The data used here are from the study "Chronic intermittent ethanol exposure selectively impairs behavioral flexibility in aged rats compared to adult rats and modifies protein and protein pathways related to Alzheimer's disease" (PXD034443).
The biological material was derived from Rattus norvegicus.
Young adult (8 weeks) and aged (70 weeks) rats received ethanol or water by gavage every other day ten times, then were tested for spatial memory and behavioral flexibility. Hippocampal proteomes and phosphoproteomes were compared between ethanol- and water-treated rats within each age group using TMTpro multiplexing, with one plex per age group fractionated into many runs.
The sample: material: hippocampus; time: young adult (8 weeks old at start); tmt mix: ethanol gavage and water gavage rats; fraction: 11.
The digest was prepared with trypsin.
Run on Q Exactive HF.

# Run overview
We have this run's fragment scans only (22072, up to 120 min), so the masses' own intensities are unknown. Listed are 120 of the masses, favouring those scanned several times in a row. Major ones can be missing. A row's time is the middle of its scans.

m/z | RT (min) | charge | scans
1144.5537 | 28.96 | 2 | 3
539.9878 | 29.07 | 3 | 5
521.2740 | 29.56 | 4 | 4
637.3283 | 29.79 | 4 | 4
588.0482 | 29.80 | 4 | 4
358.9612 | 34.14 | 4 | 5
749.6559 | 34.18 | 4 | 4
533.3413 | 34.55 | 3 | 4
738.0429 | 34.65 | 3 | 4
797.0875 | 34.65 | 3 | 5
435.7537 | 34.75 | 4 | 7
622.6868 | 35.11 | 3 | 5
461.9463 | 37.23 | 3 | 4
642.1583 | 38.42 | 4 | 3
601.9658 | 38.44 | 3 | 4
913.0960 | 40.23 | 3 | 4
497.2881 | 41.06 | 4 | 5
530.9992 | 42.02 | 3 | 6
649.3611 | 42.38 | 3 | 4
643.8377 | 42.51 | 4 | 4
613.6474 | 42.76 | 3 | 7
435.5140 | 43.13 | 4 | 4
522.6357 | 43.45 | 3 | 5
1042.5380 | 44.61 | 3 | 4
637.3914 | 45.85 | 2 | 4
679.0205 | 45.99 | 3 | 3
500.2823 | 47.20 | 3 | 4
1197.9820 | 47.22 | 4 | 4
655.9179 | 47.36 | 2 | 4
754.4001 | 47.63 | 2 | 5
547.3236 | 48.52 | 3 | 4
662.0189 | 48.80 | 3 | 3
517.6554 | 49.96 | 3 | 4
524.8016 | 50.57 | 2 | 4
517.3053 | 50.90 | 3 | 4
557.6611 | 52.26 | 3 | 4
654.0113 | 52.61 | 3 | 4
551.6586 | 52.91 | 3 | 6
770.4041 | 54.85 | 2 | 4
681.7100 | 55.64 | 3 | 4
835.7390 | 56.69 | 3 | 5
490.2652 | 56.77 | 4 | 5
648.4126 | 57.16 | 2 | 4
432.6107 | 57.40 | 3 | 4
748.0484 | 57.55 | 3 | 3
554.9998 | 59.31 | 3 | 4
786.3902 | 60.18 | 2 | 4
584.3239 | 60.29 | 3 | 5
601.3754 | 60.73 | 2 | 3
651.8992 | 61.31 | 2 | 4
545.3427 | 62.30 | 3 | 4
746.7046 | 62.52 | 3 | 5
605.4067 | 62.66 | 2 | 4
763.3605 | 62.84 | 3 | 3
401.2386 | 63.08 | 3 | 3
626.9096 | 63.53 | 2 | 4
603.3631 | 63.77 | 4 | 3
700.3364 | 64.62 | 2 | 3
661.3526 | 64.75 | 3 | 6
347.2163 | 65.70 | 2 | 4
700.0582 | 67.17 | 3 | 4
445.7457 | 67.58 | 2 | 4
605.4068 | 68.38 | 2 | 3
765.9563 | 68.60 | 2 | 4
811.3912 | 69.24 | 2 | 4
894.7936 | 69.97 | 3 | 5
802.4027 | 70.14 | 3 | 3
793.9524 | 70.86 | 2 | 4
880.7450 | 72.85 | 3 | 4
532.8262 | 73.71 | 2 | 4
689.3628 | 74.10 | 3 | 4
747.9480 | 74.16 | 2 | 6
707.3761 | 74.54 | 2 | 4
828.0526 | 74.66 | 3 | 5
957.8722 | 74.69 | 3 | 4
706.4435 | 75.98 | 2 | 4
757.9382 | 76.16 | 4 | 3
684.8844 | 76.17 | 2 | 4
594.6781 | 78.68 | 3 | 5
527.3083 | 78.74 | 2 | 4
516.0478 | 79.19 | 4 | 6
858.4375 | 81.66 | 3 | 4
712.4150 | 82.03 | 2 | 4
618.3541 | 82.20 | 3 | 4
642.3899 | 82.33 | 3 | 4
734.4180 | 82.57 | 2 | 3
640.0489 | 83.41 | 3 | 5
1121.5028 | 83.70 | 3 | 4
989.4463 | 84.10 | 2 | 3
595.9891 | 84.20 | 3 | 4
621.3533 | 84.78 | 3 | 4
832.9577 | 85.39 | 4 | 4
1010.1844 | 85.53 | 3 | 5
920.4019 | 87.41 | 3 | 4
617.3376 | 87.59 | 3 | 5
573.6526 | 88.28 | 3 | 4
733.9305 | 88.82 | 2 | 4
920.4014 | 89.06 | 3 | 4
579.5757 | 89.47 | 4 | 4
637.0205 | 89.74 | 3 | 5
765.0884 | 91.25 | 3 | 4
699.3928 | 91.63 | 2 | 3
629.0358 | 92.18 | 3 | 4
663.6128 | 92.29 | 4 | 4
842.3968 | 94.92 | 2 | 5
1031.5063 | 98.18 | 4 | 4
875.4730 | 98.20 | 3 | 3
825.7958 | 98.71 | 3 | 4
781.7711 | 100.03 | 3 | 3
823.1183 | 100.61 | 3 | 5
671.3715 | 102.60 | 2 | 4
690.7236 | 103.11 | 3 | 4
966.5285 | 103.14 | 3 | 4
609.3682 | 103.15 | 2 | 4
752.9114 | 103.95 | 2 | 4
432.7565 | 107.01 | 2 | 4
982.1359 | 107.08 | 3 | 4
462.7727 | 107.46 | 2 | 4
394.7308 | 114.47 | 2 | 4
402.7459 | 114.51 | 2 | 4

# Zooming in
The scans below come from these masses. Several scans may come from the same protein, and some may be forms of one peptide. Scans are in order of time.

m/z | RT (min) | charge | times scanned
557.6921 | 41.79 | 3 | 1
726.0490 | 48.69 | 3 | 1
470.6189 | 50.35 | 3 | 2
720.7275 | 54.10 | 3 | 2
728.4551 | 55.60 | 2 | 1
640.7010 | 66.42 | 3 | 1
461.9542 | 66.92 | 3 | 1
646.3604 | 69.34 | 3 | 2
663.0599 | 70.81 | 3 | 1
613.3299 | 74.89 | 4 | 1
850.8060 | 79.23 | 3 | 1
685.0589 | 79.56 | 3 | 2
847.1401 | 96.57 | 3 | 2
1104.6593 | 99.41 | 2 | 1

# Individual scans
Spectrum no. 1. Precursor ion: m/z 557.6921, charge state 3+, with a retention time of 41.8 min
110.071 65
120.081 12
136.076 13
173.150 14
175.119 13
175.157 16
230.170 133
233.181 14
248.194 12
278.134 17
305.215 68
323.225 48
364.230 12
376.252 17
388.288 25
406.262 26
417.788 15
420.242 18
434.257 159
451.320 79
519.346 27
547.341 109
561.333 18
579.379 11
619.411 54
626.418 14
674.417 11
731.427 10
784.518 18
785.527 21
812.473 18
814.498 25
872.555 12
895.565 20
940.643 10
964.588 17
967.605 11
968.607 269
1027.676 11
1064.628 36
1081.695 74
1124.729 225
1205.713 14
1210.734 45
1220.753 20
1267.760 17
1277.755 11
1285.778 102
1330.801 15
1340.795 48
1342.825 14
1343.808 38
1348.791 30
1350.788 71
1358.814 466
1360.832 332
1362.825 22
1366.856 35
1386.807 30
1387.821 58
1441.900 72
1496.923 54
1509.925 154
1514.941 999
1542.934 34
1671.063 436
Peptide: [+304.2071]-ELPSGK[+304.2071]K[+304.2071]
Probability correct: 0.90
Other possibilities: none
Ion assignments:
451.320 → y1
940.643 → y3
1027.676 → y4
1124.729 → y5
619.411 → y6++
434.257 → b1
547.341 → b2
731.427 → b4
1220.753 → b6
406.262 → a1
519.346 → a2
1671.063 → prec
305.215 → whole tag

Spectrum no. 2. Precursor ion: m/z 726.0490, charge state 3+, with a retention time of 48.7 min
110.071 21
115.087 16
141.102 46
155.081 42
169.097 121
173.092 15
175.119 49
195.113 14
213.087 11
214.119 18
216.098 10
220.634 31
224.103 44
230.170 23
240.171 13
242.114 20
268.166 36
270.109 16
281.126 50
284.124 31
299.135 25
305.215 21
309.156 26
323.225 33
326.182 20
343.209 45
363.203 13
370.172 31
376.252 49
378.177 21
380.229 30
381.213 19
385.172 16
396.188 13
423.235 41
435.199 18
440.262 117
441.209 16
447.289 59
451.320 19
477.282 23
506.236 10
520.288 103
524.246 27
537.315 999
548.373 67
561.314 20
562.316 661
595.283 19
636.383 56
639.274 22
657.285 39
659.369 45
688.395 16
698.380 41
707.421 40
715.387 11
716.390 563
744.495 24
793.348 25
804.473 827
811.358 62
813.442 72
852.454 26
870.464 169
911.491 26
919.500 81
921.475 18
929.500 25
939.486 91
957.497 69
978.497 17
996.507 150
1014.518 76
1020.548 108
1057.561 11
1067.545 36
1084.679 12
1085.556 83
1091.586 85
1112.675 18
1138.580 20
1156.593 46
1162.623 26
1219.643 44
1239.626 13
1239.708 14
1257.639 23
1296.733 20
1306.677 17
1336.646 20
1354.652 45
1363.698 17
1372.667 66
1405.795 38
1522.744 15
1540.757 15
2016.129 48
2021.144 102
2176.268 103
Peptide: [+304.2071]-AADPGPGSGAATDPAVPPPAR
Probability correct: 0.99
Other possibilities: none
Ion assignments:
175.119 → y1
343.209 → y3
440.262 → y4
220.634 → y4++
537.315 → y5
636.383 → y6
707.421 → y7
804.473 → y8
919.500 → y9
1020.548 → y10
1091.586 → y11
1162.623 → y12
1219.643 → y13
1306.677 → y14
1363.698 → y15
376.252 → b1
447.289 → b2
562.316 → b3
659.369 → b4
716.390 → b5
813.442 → b6
870.464 → b7
957.497 → b8
1014.518 → b9
1085.556 → b10
1156.593 → b11
1257.639 → b12
1372.667 → b13
1540.757 → b15
326.182 → y3-NH3
423.235 → y4-NH3
520.288 → y5-NH3
698.380 → b5-H2O
852.454 → b7-H2O
939.486 → b8-H2O
996.507 → b9-H2O
1067.545 → b10-H2O
1138.580 → b11-H2O
1239.626 → b12-H2O
1354.652 → b13-H2O
1522.744 → b15-H2O
688.395 → a5
929.500 → a8
1057.561 → a10
141.102 → internal PA-CO
155.081 → internal PG
169.097 → internal PA
173.092 → internal AT
195.113 → internal PP
213.087 → internal DP
216.098 → internal SGA
224.103 → internal PGS-H2O
242.114 → internal PGS
268.166 → internal PAV
270.109 → internal DPG
284.124 → internal ADP
299.135 → internal GPGS
309.156 → internal PGPG
363.203 → internal PPPA
370.172 → internal PGSGA
385.172 → internal ATDP
396.188 → internal PGPGS
441.209 → internal PGSGAA
305.215 → whole tag

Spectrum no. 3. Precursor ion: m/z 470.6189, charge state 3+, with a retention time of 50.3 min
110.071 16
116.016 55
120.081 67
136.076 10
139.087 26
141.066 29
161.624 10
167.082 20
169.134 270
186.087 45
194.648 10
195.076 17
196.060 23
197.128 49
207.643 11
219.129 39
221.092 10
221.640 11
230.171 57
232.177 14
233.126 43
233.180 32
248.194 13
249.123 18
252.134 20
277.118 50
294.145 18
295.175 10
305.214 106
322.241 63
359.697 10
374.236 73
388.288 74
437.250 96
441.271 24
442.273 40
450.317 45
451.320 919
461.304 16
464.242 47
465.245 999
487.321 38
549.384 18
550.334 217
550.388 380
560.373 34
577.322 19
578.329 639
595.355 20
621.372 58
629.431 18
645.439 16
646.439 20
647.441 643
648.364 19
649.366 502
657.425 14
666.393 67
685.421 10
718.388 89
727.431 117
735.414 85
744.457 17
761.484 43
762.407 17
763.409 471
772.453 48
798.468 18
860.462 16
Peptide: [+304.2071]-C[+57.0215]IANPVK[+304.2071]
Probability correct: 0.99
Other possibilities: none
Ion assignments:
451.320 → y1
550.388 → y2
647.441 → y3
761.484 → y4
465.245 → b1
578.329 → b2
649.366 → b3
763.409 → b4
860.462 → b5
629.431 → y3-H2O
744.457 → y4-NH3
437.250 → a1
550.334 → a2
621.372 → a3
735.414 → a4
169.134 → internal PV-CO
186.087 → internal AN
197.128 → internal PV
305.214 → whole tag

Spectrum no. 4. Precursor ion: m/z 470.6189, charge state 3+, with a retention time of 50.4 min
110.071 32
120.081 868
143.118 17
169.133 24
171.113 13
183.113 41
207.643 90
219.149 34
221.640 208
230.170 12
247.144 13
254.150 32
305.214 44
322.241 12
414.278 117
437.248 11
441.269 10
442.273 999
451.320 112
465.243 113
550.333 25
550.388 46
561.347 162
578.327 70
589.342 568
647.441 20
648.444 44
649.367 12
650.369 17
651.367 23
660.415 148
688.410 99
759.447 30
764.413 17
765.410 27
The same precursor as scan 3 and at about the same time. The peaks in common include scan 3's b1, b2, b3, y1, y2 and y3.
Peptide: [+304.2071]-C[+57.0215]IANPVK[+304.2071]
Probability correct: 0.90
Other possibilities: none
Ion assignments:
451.320 → y1
550.388 → y2
647.441 → y3
465.243 → b1
578.327 → b2
649.367 → b3
437.248 → a1
550.333 → a2
305.214 → whole tag

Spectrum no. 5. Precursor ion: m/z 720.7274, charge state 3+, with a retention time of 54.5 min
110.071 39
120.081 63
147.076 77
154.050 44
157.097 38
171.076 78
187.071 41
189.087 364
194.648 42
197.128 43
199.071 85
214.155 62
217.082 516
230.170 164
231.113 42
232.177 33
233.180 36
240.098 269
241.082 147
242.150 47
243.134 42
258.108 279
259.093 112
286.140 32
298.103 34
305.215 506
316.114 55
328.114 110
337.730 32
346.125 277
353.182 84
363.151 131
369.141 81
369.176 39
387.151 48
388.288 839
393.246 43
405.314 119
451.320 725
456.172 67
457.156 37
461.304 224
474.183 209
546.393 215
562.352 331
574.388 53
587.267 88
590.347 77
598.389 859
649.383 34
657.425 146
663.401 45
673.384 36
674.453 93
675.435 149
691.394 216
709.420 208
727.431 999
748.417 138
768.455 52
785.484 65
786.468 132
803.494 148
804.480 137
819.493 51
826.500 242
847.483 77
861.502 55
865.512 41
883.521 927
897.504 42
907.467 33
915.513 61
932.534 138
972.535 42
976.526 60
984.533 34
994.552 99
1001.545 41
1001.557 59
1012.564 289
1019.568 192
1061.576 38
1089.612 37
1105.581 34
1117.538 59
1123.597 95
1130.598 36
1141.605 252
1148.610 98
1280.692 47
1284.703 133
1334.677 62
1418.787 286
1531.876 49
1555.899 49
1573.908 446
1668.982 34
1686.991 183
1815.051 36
Peptide: SEEQLK[+304.2071]EEGVEFK[+304.2071]
Probability correct: 0.99
Other possibilities: none
Ion assignments:
451.320 → y1
598.389 → y2
727.431 → y3
826.500 → y4
883.521 → y5
1012.564 → y6
1141.605 → y7
1573.908 → y8
1686.991 → y9
1815.051 → y10
217.082 → b2
346.125 → b3
474.183 → b4
587.267 → b5
1019.568 → b6
1148.610 → b7
1334.677 → b9
709.420 → y3-H2O
865.512 → y5-H2O
994.552 → y6-H2O
1123.597 → y7-H2O
1555.899 → y8-H2O
1668.982 → y9-H2O
199.071 → b2-H2O
328.114 → b3-H2O
456.172 → b4-H2O
457.156 → b4-NH3
1001.557 → b6-H2O
1130.598 → b7-H2O
189.087 → a2
157.097 → internal GV
187.071 → internal EG
214.155 → internal QL-CO
240.098 → internal EQ-H2O
241.082 → internal EE-H2O
242.150 → internal QL
258.108 → internal EQ
259.093 → internal EE
286.140 → internal EGV
298.103 → internal EEG-H2O
316.114 → internal EEG
369.141 → internal EEQ-H2O
387.151 → internal EEQ
546.393 → internal LK[+304.2071]
562.352 → internal K[+304.2071]E
657.425 → internal LK[+304.2071]E-H2O
673.384 → internal K[+304.2071]EE-H2O
674.453 → internal QLK[+304.2071]
675.435 → internal LK[+304.2071]E
691.394 → internal K[+304.2071]EE
748.417 → internal K[+304.2071]EEG
803.494 → internal EQLK[+304.2071]
804.480 → internal LK[+304.2071]EE
120.081 → immonium F
305.215 → whole tag

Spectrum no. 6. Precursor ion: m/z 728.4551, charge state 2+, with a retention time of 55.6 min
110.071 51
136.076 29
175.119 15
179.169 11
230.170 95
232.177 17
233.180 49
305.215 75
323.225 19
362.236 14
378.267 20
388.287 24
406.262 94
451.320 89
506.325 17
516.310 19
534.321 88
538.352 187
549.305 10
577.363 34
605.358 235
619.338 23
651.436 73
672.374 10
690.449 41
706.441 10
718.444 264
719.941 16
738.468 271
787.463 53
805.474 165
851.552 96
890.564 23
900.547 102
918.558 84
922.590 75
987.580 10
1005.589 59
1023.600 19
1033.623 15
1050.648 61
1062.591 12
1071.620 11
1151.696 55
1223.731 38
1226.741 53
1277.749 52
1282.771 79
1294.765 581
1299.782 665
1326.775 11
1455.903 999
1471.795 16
Peptide: [+304.2071]-TQAISISK[+304.2071]
Probability correct: 0.99
Other possibilities: none
Ion assignments:
451.320 → y1
538.352 → y2
651.436 → y3
738.468 → y4
851.552 → y5
922.590 → y6
1050.648 → y7
406.262 → b1
534.321 → b2
605.358 → b3
718.444 → b4
805.474 → b5
918.558 → b6
1005.589 → b7
1033.623 → y7-NH3
516.310 → b2-H2O
787.463 → b5-H2O
900.547 → b6-H2O
987.580 → b7-H2O
378.267 → a1
506.325 → a2
577.363 → a3
690.449 → a4
890.564 → a6
719.941 → prec-NH3++
1455.903 → prec
305.215 → whole tag

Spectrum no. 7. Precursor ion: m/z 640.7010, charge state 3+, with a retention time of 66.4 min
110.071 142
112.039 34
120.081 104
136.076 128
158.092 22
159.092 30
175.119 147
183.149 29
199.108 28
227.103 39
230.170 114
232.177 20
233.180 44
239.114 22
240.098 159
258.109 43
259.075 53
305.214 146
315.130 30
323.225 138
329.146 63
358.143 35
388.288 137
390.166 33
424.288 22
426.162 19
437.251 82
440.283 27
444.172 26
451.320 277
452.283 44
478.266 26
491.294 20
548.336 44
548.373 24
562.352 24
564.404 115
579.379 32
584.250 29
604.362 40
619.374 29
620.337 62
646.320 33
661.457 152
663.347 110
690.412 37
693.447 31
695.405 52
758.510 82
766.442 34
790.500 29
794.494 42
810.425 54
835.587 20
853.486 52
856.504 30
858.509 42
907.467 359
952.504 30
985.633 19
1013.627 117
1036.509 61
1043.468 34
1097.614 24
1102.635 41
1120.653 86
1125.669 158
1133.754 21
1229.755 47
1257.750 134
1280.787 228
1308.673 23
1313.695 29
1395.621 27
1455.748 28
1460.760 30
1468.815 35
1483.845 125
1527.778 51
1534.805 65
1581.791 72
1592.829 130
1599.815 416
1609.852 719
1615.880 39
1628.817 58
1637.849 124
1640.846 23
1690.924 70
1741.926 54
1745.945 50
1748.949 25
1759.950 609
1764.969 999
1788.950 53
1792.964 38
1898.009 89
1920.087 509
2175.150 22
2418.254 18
Peptide: [+304.2071]-FK[+304.2071]EPFPEYVR
Probability correct: 0.99
Other possibilities: none
Ion assignments:
175.119 → y1
437.251 → y3
663.347 → y5
907.467 → y7
1036.509 → y8
1468.815 → y9
452.283 → b1
1013.627 → b3
1257.750 → b5
1483.845 → b7
158.092 → y1-NH3
646.320 → y5-NH3
424.288 → a1
985.633 → a3
1229.755 → a5
1920.087 → prec
120.081 → immonium F
136.076 → immonium Y
305.214 → whole tag

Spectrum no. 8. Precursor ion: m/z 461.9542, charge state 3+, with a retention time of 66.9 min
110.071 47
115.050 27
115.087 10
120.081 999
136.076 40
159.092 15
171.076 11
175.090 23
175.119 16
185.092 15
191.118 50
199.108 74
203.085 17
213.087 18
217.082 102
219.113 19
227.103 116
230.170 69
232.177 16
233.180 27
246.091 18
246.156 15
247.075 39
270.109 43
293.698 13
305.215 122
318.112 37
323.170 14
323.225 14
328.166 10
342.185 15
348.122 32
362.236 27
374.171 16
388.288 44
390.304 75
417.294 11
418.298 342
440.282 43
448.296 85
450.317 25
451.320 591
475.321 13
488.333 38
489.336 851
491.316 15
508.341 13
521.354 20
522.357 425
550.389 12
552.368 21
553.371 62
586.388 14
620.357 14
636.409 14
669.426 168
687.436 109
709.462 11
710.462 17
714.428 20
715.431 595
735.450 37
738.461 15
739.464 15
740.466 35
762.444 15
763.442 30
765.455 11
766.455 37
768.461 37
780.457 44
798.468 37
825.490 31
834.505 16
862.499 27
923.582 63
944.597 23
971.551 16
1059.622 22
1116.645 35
Peptide: [+304.2071]-LAPEFAK[+304.2071]
Probability correct: 0.99
Other possibilities: none
Ion assignments:
451.320 → y1
522.357 → y2
669.426 → y3
798.468 → y4
418.298 → b1
489.336 → b2
586.388 → b3
715.431 → b4
862.499 → b5
780.457 → y4-H2O
390.304 → a1
687.436 → a4
834.505 → a5
191.118 → internal FA-CO
199.108 → internal PE-CO
219.113 → internal FA
227.103 → internal PE
374.171 → internal PEF
120.081 → immonium F
305.215 → whole tag

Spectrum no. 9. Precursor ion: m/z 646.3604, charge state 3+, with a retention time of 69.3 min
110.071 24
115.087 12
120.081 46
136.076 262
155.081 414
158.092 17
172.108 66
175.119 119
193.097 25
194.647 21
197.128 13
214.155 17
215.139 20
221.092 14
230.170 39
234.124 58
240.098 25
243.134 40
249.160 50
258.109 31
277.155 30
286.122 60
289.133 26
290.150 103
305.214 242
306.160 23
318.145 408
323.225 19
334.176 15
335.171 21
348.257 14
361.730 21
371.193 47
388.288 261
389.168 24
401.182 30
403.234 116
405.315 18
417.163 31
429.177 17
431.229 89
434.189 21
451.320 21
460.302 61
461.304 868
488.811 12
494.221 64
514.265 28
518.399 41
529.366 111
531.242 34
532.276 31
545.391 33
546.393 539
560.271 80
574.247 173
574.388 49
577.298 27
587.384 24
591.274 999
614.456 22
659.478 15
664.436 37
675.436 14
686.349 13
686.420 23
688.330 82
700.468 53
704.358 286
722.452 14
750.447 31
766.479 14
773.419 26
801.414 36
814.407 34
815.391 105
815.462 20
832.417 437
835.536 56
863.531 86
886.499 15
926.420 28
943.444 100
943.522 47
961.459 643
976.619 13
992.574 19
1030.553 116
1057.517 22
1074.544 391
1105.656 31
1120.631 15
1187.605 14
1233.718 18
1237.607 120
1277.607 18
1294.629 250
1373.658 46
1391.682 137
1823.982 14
Peptide: LK[+304.2071]PGYLEQLPGMMR
Probability correct: 0.99
Other possibilities: none
Ion assignments:
175.119 → y1
306.160 → y2
494.221 → y4
591.274 → y5
704.358 → y6
832.417 → y7
961.459 → y8
1074.544 → y9
1237.607 → y10
1294.629 → y11
1391.682 → y12
1823.982 → y13
546.393 → b2
700.468 → b4
863.531 → b5
976.619 → b6
488.811 → b6++
1105.656 → b7
1233.718 → b8
158.092 → y1-NH3
289.133 → y2-NH3
574.247 → y5-NH3
815.391 → y7-NH3
943.444 → y8-H2O
1057.517 → y9-NH3
1277.607 → y11-NH3
529.366 → b2-NH3
518.399 → a2
835.536 → a5
155.081 → internal PG
193.097 → internal GY-CO
215.139 → internal LE-CO
221.092 → internal GY
240.098 → internal EQ-H2O
243.134 → internal LE
249.160 → internal YL-CO
258.109 → internal EQ
277.155 → internal YL
286.122 → internal PGM
318.145 → internal PGY
334.176 → internal GYL
371.193 → internal LEQ
417.163 → internal PGMM
431.229 → internal PGYL
560.271 → internal PGYLE
587.384 → internal K[+304.2071]PG
688.330 → internal PGYLEQ
750.447 → internal K[+304.2071]PGY
136.076 → immonium Y
305.214 → whole tag

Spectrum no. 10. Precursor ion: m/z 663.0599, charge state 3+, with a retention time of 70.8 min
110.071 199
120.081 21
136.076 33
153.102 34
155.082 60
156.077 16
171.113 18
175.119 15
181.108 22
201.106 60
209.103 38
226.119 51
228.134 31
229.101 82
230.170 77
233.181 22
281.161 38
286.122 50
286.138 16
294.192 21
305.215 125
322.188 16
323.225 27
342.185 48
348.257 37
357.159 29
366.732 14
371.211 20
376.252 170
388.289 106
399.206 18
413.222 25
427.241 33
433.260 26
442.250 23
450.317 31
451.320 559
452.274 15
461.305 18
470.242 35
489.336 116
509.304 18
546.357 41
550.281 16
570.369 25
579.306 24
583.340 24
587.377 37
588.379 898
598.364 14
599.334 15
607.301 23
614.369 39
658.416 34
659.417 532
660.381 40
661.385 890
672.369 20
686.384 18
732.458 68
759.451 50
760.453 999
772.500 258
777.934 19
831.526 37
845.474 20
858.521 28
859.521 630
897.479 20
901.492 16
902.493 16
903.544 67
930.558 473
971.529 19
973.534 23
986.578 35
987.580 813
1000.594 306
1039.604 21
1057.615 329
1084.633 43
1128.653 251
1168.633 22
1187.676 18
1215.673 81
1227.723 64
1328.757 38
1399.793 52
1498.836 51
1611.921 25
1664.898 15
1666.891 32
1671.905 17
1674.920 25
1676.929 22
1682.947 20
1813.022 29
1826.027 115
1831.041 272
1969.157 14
Peptide: [+304.2071]-AIGDVVAGPMLAHK[+304.2071]
Probability correct: 0.99
Other possibilities: none
Ion assignments:
451.320 → y1
588.379 → y2
659.417 → y3
772.500 → y4
903.544 → y5
452.274 → y5++
1000.594 → y6
1057.615 → y7
1128.653 → y8
1227.723 → y9
614.369 → y9++
1498.836 → y12
1611.921 → y13
376.252 → b1
489.336 → b2
546.357 → b3
661.385 → b4
760.453 → b5
859.521 → b6
930.558 → b7
987.580 → b8
1084.633 → b9
1215.673 → b10
1328.757 → b11
1399.793 → b12
570.369 → y2-H2O
348.257 → a1
732.458 → a5
831.526 → a6
1187.676 → a10
155.082 → internal GP
171.113 → internal IG
181.108 → internal AH-CO
201.106 → internal PM-CO
209.103 → internal AH
226.119 → internal AGP
228.134 → internal VAG
229.101 → internal PM
286.122 → internal GPM
286.138 → internal IGD
322.188 → internal LAH
342.185 → internal PML
357.159 → internal AGPM
399.206 → internal GPML
413.222 → internal PMLA
550.281 → internal PMLAH
110.071 → immonium H
305.215 → whole tag

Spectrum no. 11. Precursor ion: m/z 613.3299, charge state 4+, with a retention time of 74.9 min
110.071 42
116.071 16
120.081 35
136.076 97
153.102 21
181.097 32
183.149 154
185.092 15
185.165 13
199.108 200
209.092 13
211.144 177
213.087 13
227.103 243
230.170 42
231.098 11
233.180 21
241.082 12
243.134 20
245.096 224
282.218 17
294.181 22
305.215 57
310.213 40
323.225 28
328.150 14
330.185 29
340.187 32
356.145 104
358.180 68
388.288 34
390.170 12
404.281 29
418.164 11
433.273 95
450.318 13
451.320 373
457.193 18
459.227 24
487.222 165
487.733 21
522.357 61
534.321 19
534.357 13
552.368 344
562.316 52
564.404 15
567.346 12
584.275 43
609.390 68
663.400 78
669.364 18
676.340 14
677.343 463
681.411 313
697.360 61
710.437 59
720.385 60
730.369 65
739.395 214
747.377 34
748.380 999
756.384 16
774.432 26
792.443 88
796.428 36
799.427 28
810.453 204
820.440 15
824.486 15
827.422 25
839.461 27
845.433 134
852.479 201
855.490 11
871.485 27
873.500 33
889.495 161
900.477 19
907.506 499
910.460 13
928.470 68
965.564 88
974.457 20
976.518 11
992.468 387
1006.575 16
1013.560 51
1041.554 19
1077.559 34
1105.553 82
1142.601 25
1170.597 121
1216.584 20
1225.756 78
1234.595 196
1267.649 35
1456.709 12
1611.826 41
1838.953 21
Peptide: [+304.2071]-QEDAPM[+15.9949]IEPLVPEETK[+304.2071]
Probability correct: 0.99
Other possibilities: none
Ion assignments:
451.320 → y1
552.368 → y2
681.411 → y3
810.453 → y4
907.506 → y5
1006.575 → y6
433.273 → b1
562.316 → b2
677.343 → b3
748.380 → b4
845.433 → b5
992.468 → b6
1105.553 → b7
1234.595 → b8
534.357 → y2-H2O
663.400 → y3-H2O
792.443 → y4-H2O
889.495 → y5-H2O
730.369 → b4-H2O
827.422 → b5-H2O
928.470 → b6-CH4SO
974.457 → b6-H2O
1041.554 → b7-CH4SO
1170.597 → b8-CH4SO
1216.584 → b8-H2O
1267.649 → b9-CH4SO
534.321 → a2
720.385 → a4
1077.559 → a7
183.149 → internal PL-CO
199.108 → internal EP-CO
209.092 → internal EP-H2O
211.144 → internal PL
213.087 → internal ET-H2O
227.103 → internal EP
231.098 → internal ET
243.134 → internal IE
245.096 → internal PM[+15.9949]
310.213 → internal PLV
340.187 → internal IEP
356.145 → internal PEE
358.180 → internal PM[+15.9949]I
390.170 → internal M[+15.9949]IE
457.193 → internal PEET
487.222 → internal PM[+15.9949]IE
584.275 → internal PM[+15.9949]IEP
697.360 → internal PM[+15.9949]IEPL
305.215 → whole tag

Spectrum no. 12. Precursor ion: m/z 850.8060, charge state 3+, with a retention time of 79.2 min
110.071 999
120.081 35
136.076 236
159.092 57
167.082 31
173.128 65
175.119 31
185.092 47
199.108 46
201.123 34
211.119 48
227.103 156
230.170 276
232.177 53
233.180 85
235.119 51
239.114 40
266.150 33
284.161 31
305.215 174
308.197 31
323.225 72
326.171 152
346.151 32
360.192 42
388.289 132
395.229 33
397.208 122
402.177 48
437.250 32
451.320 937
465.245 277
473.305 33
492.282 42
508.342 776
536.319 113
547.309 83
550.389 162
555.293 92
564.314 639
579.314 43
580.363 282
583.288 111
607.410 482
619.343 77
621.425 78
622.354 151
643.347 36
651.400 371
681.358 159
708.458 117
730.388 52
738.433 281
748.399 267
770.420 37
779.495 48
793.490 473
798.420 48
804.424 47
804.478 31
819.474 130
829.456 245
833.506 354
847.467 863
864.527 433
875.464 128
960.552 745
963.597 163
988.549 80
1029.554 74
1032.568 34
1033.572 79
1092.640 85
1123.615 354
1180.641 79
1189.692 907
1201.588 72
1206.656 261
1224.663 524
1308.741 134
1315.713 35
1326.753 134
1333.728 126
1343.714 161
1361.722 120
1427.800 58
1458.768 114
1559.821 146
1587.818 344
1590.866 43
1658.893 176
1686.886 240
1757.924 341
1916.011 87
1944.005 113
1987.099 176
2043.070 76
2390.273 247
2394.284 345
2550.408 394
Peptide: [+304.2071]-C[+57.0215]VPSVIYTHPEVAWVGK[+304.2071]
Probability correct: 0.99
Other possibilities: none
Ion assignments:
451.320 → y1
508.342 → y2
607.410 → y3
793.490 → y4
864.527 → y5
963.597 → y6
1092.640 → y7
1189.692 → y8
1326.753 → y9
1427.800 → y10
1590.866 → y11
1987.099 → y15
465.245 → b1
564.314 → b2
748.399 → b4
847.467 → b5
960.552 → b6
1123.615 → b7
1224.663 → b8
1361.722 → b9
681.358 → b9++
1458.768 → b10
1587.818 → b11
1686.886 → b12
1757.924 → b13
1944.005 → b14
2043.070 → b15
1308.741 → y9-H2O
730.388 → b4-H2O
829.456 → b5-H2O
1206.656 → b8-H2O
1343.714 → b9-H2O
437.250 → a1
536.319 → a2
819.474 → a5
1333.728 → a9
1559.821 → a11
1658.893 → a12
1916.011 → a14
2550.408 → prec
167.082 → internal PS-H2O
185.092 → internal PS
199.108 → internal PE-CO
211.119 → internal TH-CO
227.103 → internal PE
235.119 → internal HP
239.114 → internal TH
266.150 → internal VPS-H2O
284.161 → internal VPS
326.171 → internal PEV
397.208 → internal PEVA
402.177 → internal YTH
583.288 → internal PEVAW
110.071 → immonium H
136.076 → immonium Y
159.092 → immonium W
305.215 → whole tag

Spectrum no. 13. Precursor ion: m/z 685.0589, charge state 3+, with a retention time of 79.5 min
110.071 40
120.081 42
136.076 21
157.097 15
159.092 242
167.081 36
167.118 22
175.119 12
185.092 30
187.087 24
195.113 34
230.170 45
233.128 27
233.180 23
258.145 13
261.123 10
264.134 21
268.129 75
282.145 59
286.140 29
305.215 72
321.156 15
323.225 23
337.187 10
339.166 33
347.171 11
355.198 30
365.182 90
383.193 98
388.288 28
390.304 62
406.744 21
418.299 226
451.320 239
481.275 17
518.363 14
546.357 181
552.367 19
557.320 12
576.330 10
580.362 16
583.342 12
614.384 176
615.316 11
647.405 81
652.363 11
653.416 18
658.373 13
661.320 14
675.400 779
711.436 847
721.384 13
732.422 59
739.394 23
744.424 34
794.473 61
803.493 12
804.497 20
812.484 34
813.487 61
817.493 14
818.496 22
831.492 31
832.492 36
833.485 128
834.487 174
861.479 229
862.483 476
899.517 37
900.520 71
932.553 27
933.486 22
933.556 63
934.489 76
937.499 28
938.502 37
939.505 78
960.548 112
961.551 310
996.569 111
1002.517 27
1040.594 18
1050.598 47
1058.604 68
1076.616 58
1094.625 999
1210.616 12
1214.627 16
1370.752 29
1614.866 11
Peptide: [+304.2071]-IQEWVPPSTPYK[+304.2071]
Probability correct: 0.99
Other possibilities: none
Ion assignments:
451.320 → y1
614.384 → y2
711.436 → y3
812.484 → y4
406.744 → y4++
899.517 → y5
996.569 → y6
418.299 → b1
546.357 → b2
675.400 → b3
861.479 → b4
960.548 → b5
794.473 → y4-H2O
658.373 → b3-NH3
390.304 → a1
518.363 → a2
647.405 → a3
833.485 → a4
932.553 → a5
157.097 → internal PS-CO
167.081 → internal PS-H2O
167.118 → internal PP-CO
185.092 → internal PS
195.113 → internal PP
233.128 → internal PY-CO
261.123 → internal PY
264.134 → internal PPS-H2O
268.129 → internal PST-H2O
282.145 → internal PPS
286.140 → internal PST
383.193 → internal PPST
136.076 → immonium Y
159.092 → immonium W
305.215 → whole tag

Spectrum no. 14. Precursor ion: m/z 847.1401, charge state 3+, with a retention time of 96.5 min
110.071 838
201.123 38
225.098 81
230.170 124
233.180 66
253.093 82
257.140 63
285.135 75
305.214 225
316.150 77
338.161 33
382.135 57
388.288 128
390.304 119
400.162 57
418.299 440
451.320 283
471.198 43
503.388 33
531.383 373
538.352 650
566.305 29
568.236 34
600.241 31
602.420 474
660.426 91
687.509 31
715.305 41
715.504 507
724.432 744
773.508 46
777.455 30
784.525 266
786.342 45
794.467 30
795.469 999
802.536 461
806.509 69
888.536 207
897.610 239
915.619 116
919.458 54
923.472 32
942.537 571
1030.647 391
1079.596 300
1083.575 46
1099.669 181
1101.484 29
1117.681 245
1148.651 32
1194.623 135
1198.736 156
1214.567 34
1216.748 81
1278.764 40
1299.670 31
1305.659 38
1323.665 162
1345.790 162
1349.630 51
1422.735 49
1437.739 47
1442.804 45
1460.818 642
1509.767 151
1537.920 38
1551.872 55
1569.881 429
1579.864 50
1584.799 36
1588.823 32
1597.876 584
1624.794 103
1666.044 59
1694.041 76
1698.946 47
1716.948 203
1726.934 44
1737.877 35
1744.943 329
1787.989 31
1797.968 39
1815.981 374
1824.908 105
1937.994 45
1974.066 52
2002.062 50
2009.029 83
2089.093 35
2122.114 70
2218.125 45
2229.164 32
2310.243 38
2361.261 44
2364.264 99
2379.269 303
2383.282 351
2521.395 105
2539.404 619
Peptide: [+304.2071]-LIALSIDSVEDHFAWSK[+304.2071]
Probability correct: 0.99
Other possibilities: none
Ion assignments:
451.320 → y1
538.352 → y2
724.432 → y3
795.469 → y4
942.537 → y5
1079.596 → y6
1194.623 → y7
1323.665 → y8
1422.735 → y9
1509.767 → y10
1624.794 → y11
1737.877 → y12
1824.908 → y13
1937.994 → y14
2009.029 → y15
2122.114 → y16
418.299 → b1
531.383 → b2
602.420 → b3
715.504 → b4
802.536 → b5
915.619 → b6
1030.647 → b7
1117.681 → b8
1216.748 → b9
1345.790 → b10
1460.818 → b11
1597.876 → b12
1744.943 → b13
1815.981 → b14
2002.062 → b15
2089.093 → b16
777.455 → y4-H2O
1305.659 → y8-H2O
784.525 → b5-H2O
897.610 → b6-H2O
1099.669 → b8-H2O
1198.736 → b9-H2O
1442.804 → b11-H2O
1579.864 → b12-H2O
1726.934 → b13-H2O
1797.968 → b14-H2O
390.304 → a1
503.388 → a2
687.509 → a4
1569.881 → a12
1716.948 → a13
1787.989 → a14
1974.066 → a15
2539.404 → prec
201.123 → internal LS
225.098 → internal DH-CO
253.093 → internal DH
257.140 → internal HF-CO
285.135 → internal HF
316.150 → internal SID
382.135 → internal EDH
400.162 → internal DHF
471.198 → internal DHFA
110.071 → immonium H
305.214 → whole tag

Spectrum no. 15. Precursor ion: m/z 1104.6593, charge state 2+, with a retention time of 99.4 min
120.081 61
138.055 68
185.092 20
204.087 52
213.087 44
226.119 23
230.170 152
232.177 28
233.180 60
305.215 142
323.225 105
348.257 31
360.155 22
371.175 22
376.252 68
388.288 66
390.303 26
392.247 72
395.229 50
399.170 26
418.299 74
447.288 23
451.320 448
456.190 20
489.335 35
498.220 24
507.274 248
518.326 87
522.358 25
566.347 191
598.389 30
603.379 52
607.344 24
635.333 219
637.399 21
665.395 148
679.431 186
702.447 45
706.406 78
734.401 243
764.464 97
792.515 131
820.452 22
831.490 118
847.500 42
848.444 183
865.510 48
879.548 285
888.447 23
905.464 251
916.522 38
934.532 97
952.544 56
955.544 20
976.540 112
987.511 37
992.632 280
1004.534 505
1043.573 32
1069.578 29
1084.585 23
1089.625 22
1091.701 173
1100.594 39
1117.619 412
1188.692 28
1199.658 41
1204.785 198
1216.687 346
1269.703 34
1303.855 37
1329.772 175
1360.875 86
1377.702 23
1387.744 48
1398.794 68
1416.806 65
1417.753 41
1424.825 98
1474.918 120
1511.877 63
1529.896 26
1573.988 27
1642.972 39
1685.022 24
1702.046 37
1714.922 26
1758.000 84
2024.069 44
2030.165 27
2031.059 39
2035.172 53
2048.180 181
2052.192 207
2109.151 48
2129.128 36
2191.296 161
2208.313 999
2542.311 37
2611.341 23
Peptide: [+304.2071]-SDQVNGVLVLSLLDK[+304.2071]
Probability correct: 0.99
Other possibilities: none
Ion assignments:
451.320 → y1
566.347 → y2
679.431 → y3
792.515 → y4
879.548 → y5
992.632 → y6
1091.701 → y7
1204.785 → y8
1303.855 → y9
1360.875 → y10
1474.918 → y11
1573.988 → y12
1702.046 → y13
392.247 → b1
507.274 → b2
635.333 → b3
734.401 → b4
848.444 → b5
905.464 → b6
1004.534 → b7
1117.619 → b8
1216.687 → b9
1329.772 → b10
1416.806 → b11
1529.896 → b12
1642.972 → b13
1758.000 → b14
1685.022 → y13-NH3
888.447 → b6-NH3
987.511 → b7-NH3
1100.594 → b8-NH3
1199.658 → b9-NH3
1398.794 → b11-H2O
1511.877 → b12-H2O
607.344 → a3
706.406 → a4
820.452 → a5
976.540 → a7
1089.625 → a8
1188.692 → a9
2208.313 → prec
305.215 → whole tag

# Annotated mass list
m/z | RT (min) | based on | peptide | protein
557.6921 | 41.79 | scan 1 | [+304.2071]-ELPSGK[+304.2071]K[+304.2071] | Prdx6
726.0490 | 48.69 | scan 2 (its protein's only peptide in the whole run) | [+304.2071]-AADPGPGSGAATDPAVPPPAR | Ppp1r12c (rests on one peptide)
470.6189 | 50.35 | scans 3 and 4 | [+304.2071]-C[+57.0215]IANPVK[+304.2071] | Asrgl1
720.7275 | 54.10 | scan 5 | SEEQLK[+304.2071]EEGVEFK[+304.2071] | Dld
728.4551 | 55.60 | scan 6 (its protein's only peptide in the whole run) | [+304.2071]-TQAISISK[+304.2071] | Hip1r (rests on one peptide)
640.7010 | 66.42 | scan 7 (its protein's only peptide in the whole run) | [+304.2071]-FK[+304.2071]EPFPEYVR | Nob1 (rests on one peptide)
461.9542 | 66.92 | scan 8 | [+304.2071]-LAPEFAK[+304.2071] | Prdx6
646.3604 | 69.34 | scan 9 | LK[+304.2071]PGYLEQLPGMMR | Gstm7
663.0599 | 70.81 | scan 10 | [+304.2071]-AIGDVVAGPMLAHK[+304.2071] | Dld
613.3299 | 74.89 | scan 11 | [+304.2071]-QEDAPM[+15.9949]IEPLVPEETK[+304.2071] | Epb41l3
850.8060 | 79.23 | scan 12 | [+304.2071]-C[+57.0215]VPSVIYTHPEVAWVGK[+304.2071] | Dld
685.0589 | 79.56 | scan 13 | [+304.2071]-IQEWVPPSTPYK[+304.2071] | Ndufa12
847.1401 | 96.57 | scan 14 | [+304.2071]-LIALSIDSVEDHFAWSK[+304.2071] | Prdx6
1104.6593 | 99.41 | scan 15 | [+304.2071]-SDQVNGVLVLSLLDK[+304.2071] | Cavin1

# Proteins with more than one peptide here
- Scans 1, 8 and 14: 3 peptides of Peroxiredoxin-6 (Prdx6, O35244). These scans cover residues 57-63, 68-84 and 210-216 of its 224 residues.
- Scans 5, 10 and 12: 3 peptides of Dihydrolipoyl dehydrogenase, mitochondrial (Dld, Q6P6R2). These scans cover residues 352-365 and 388-417 of its 509 residues.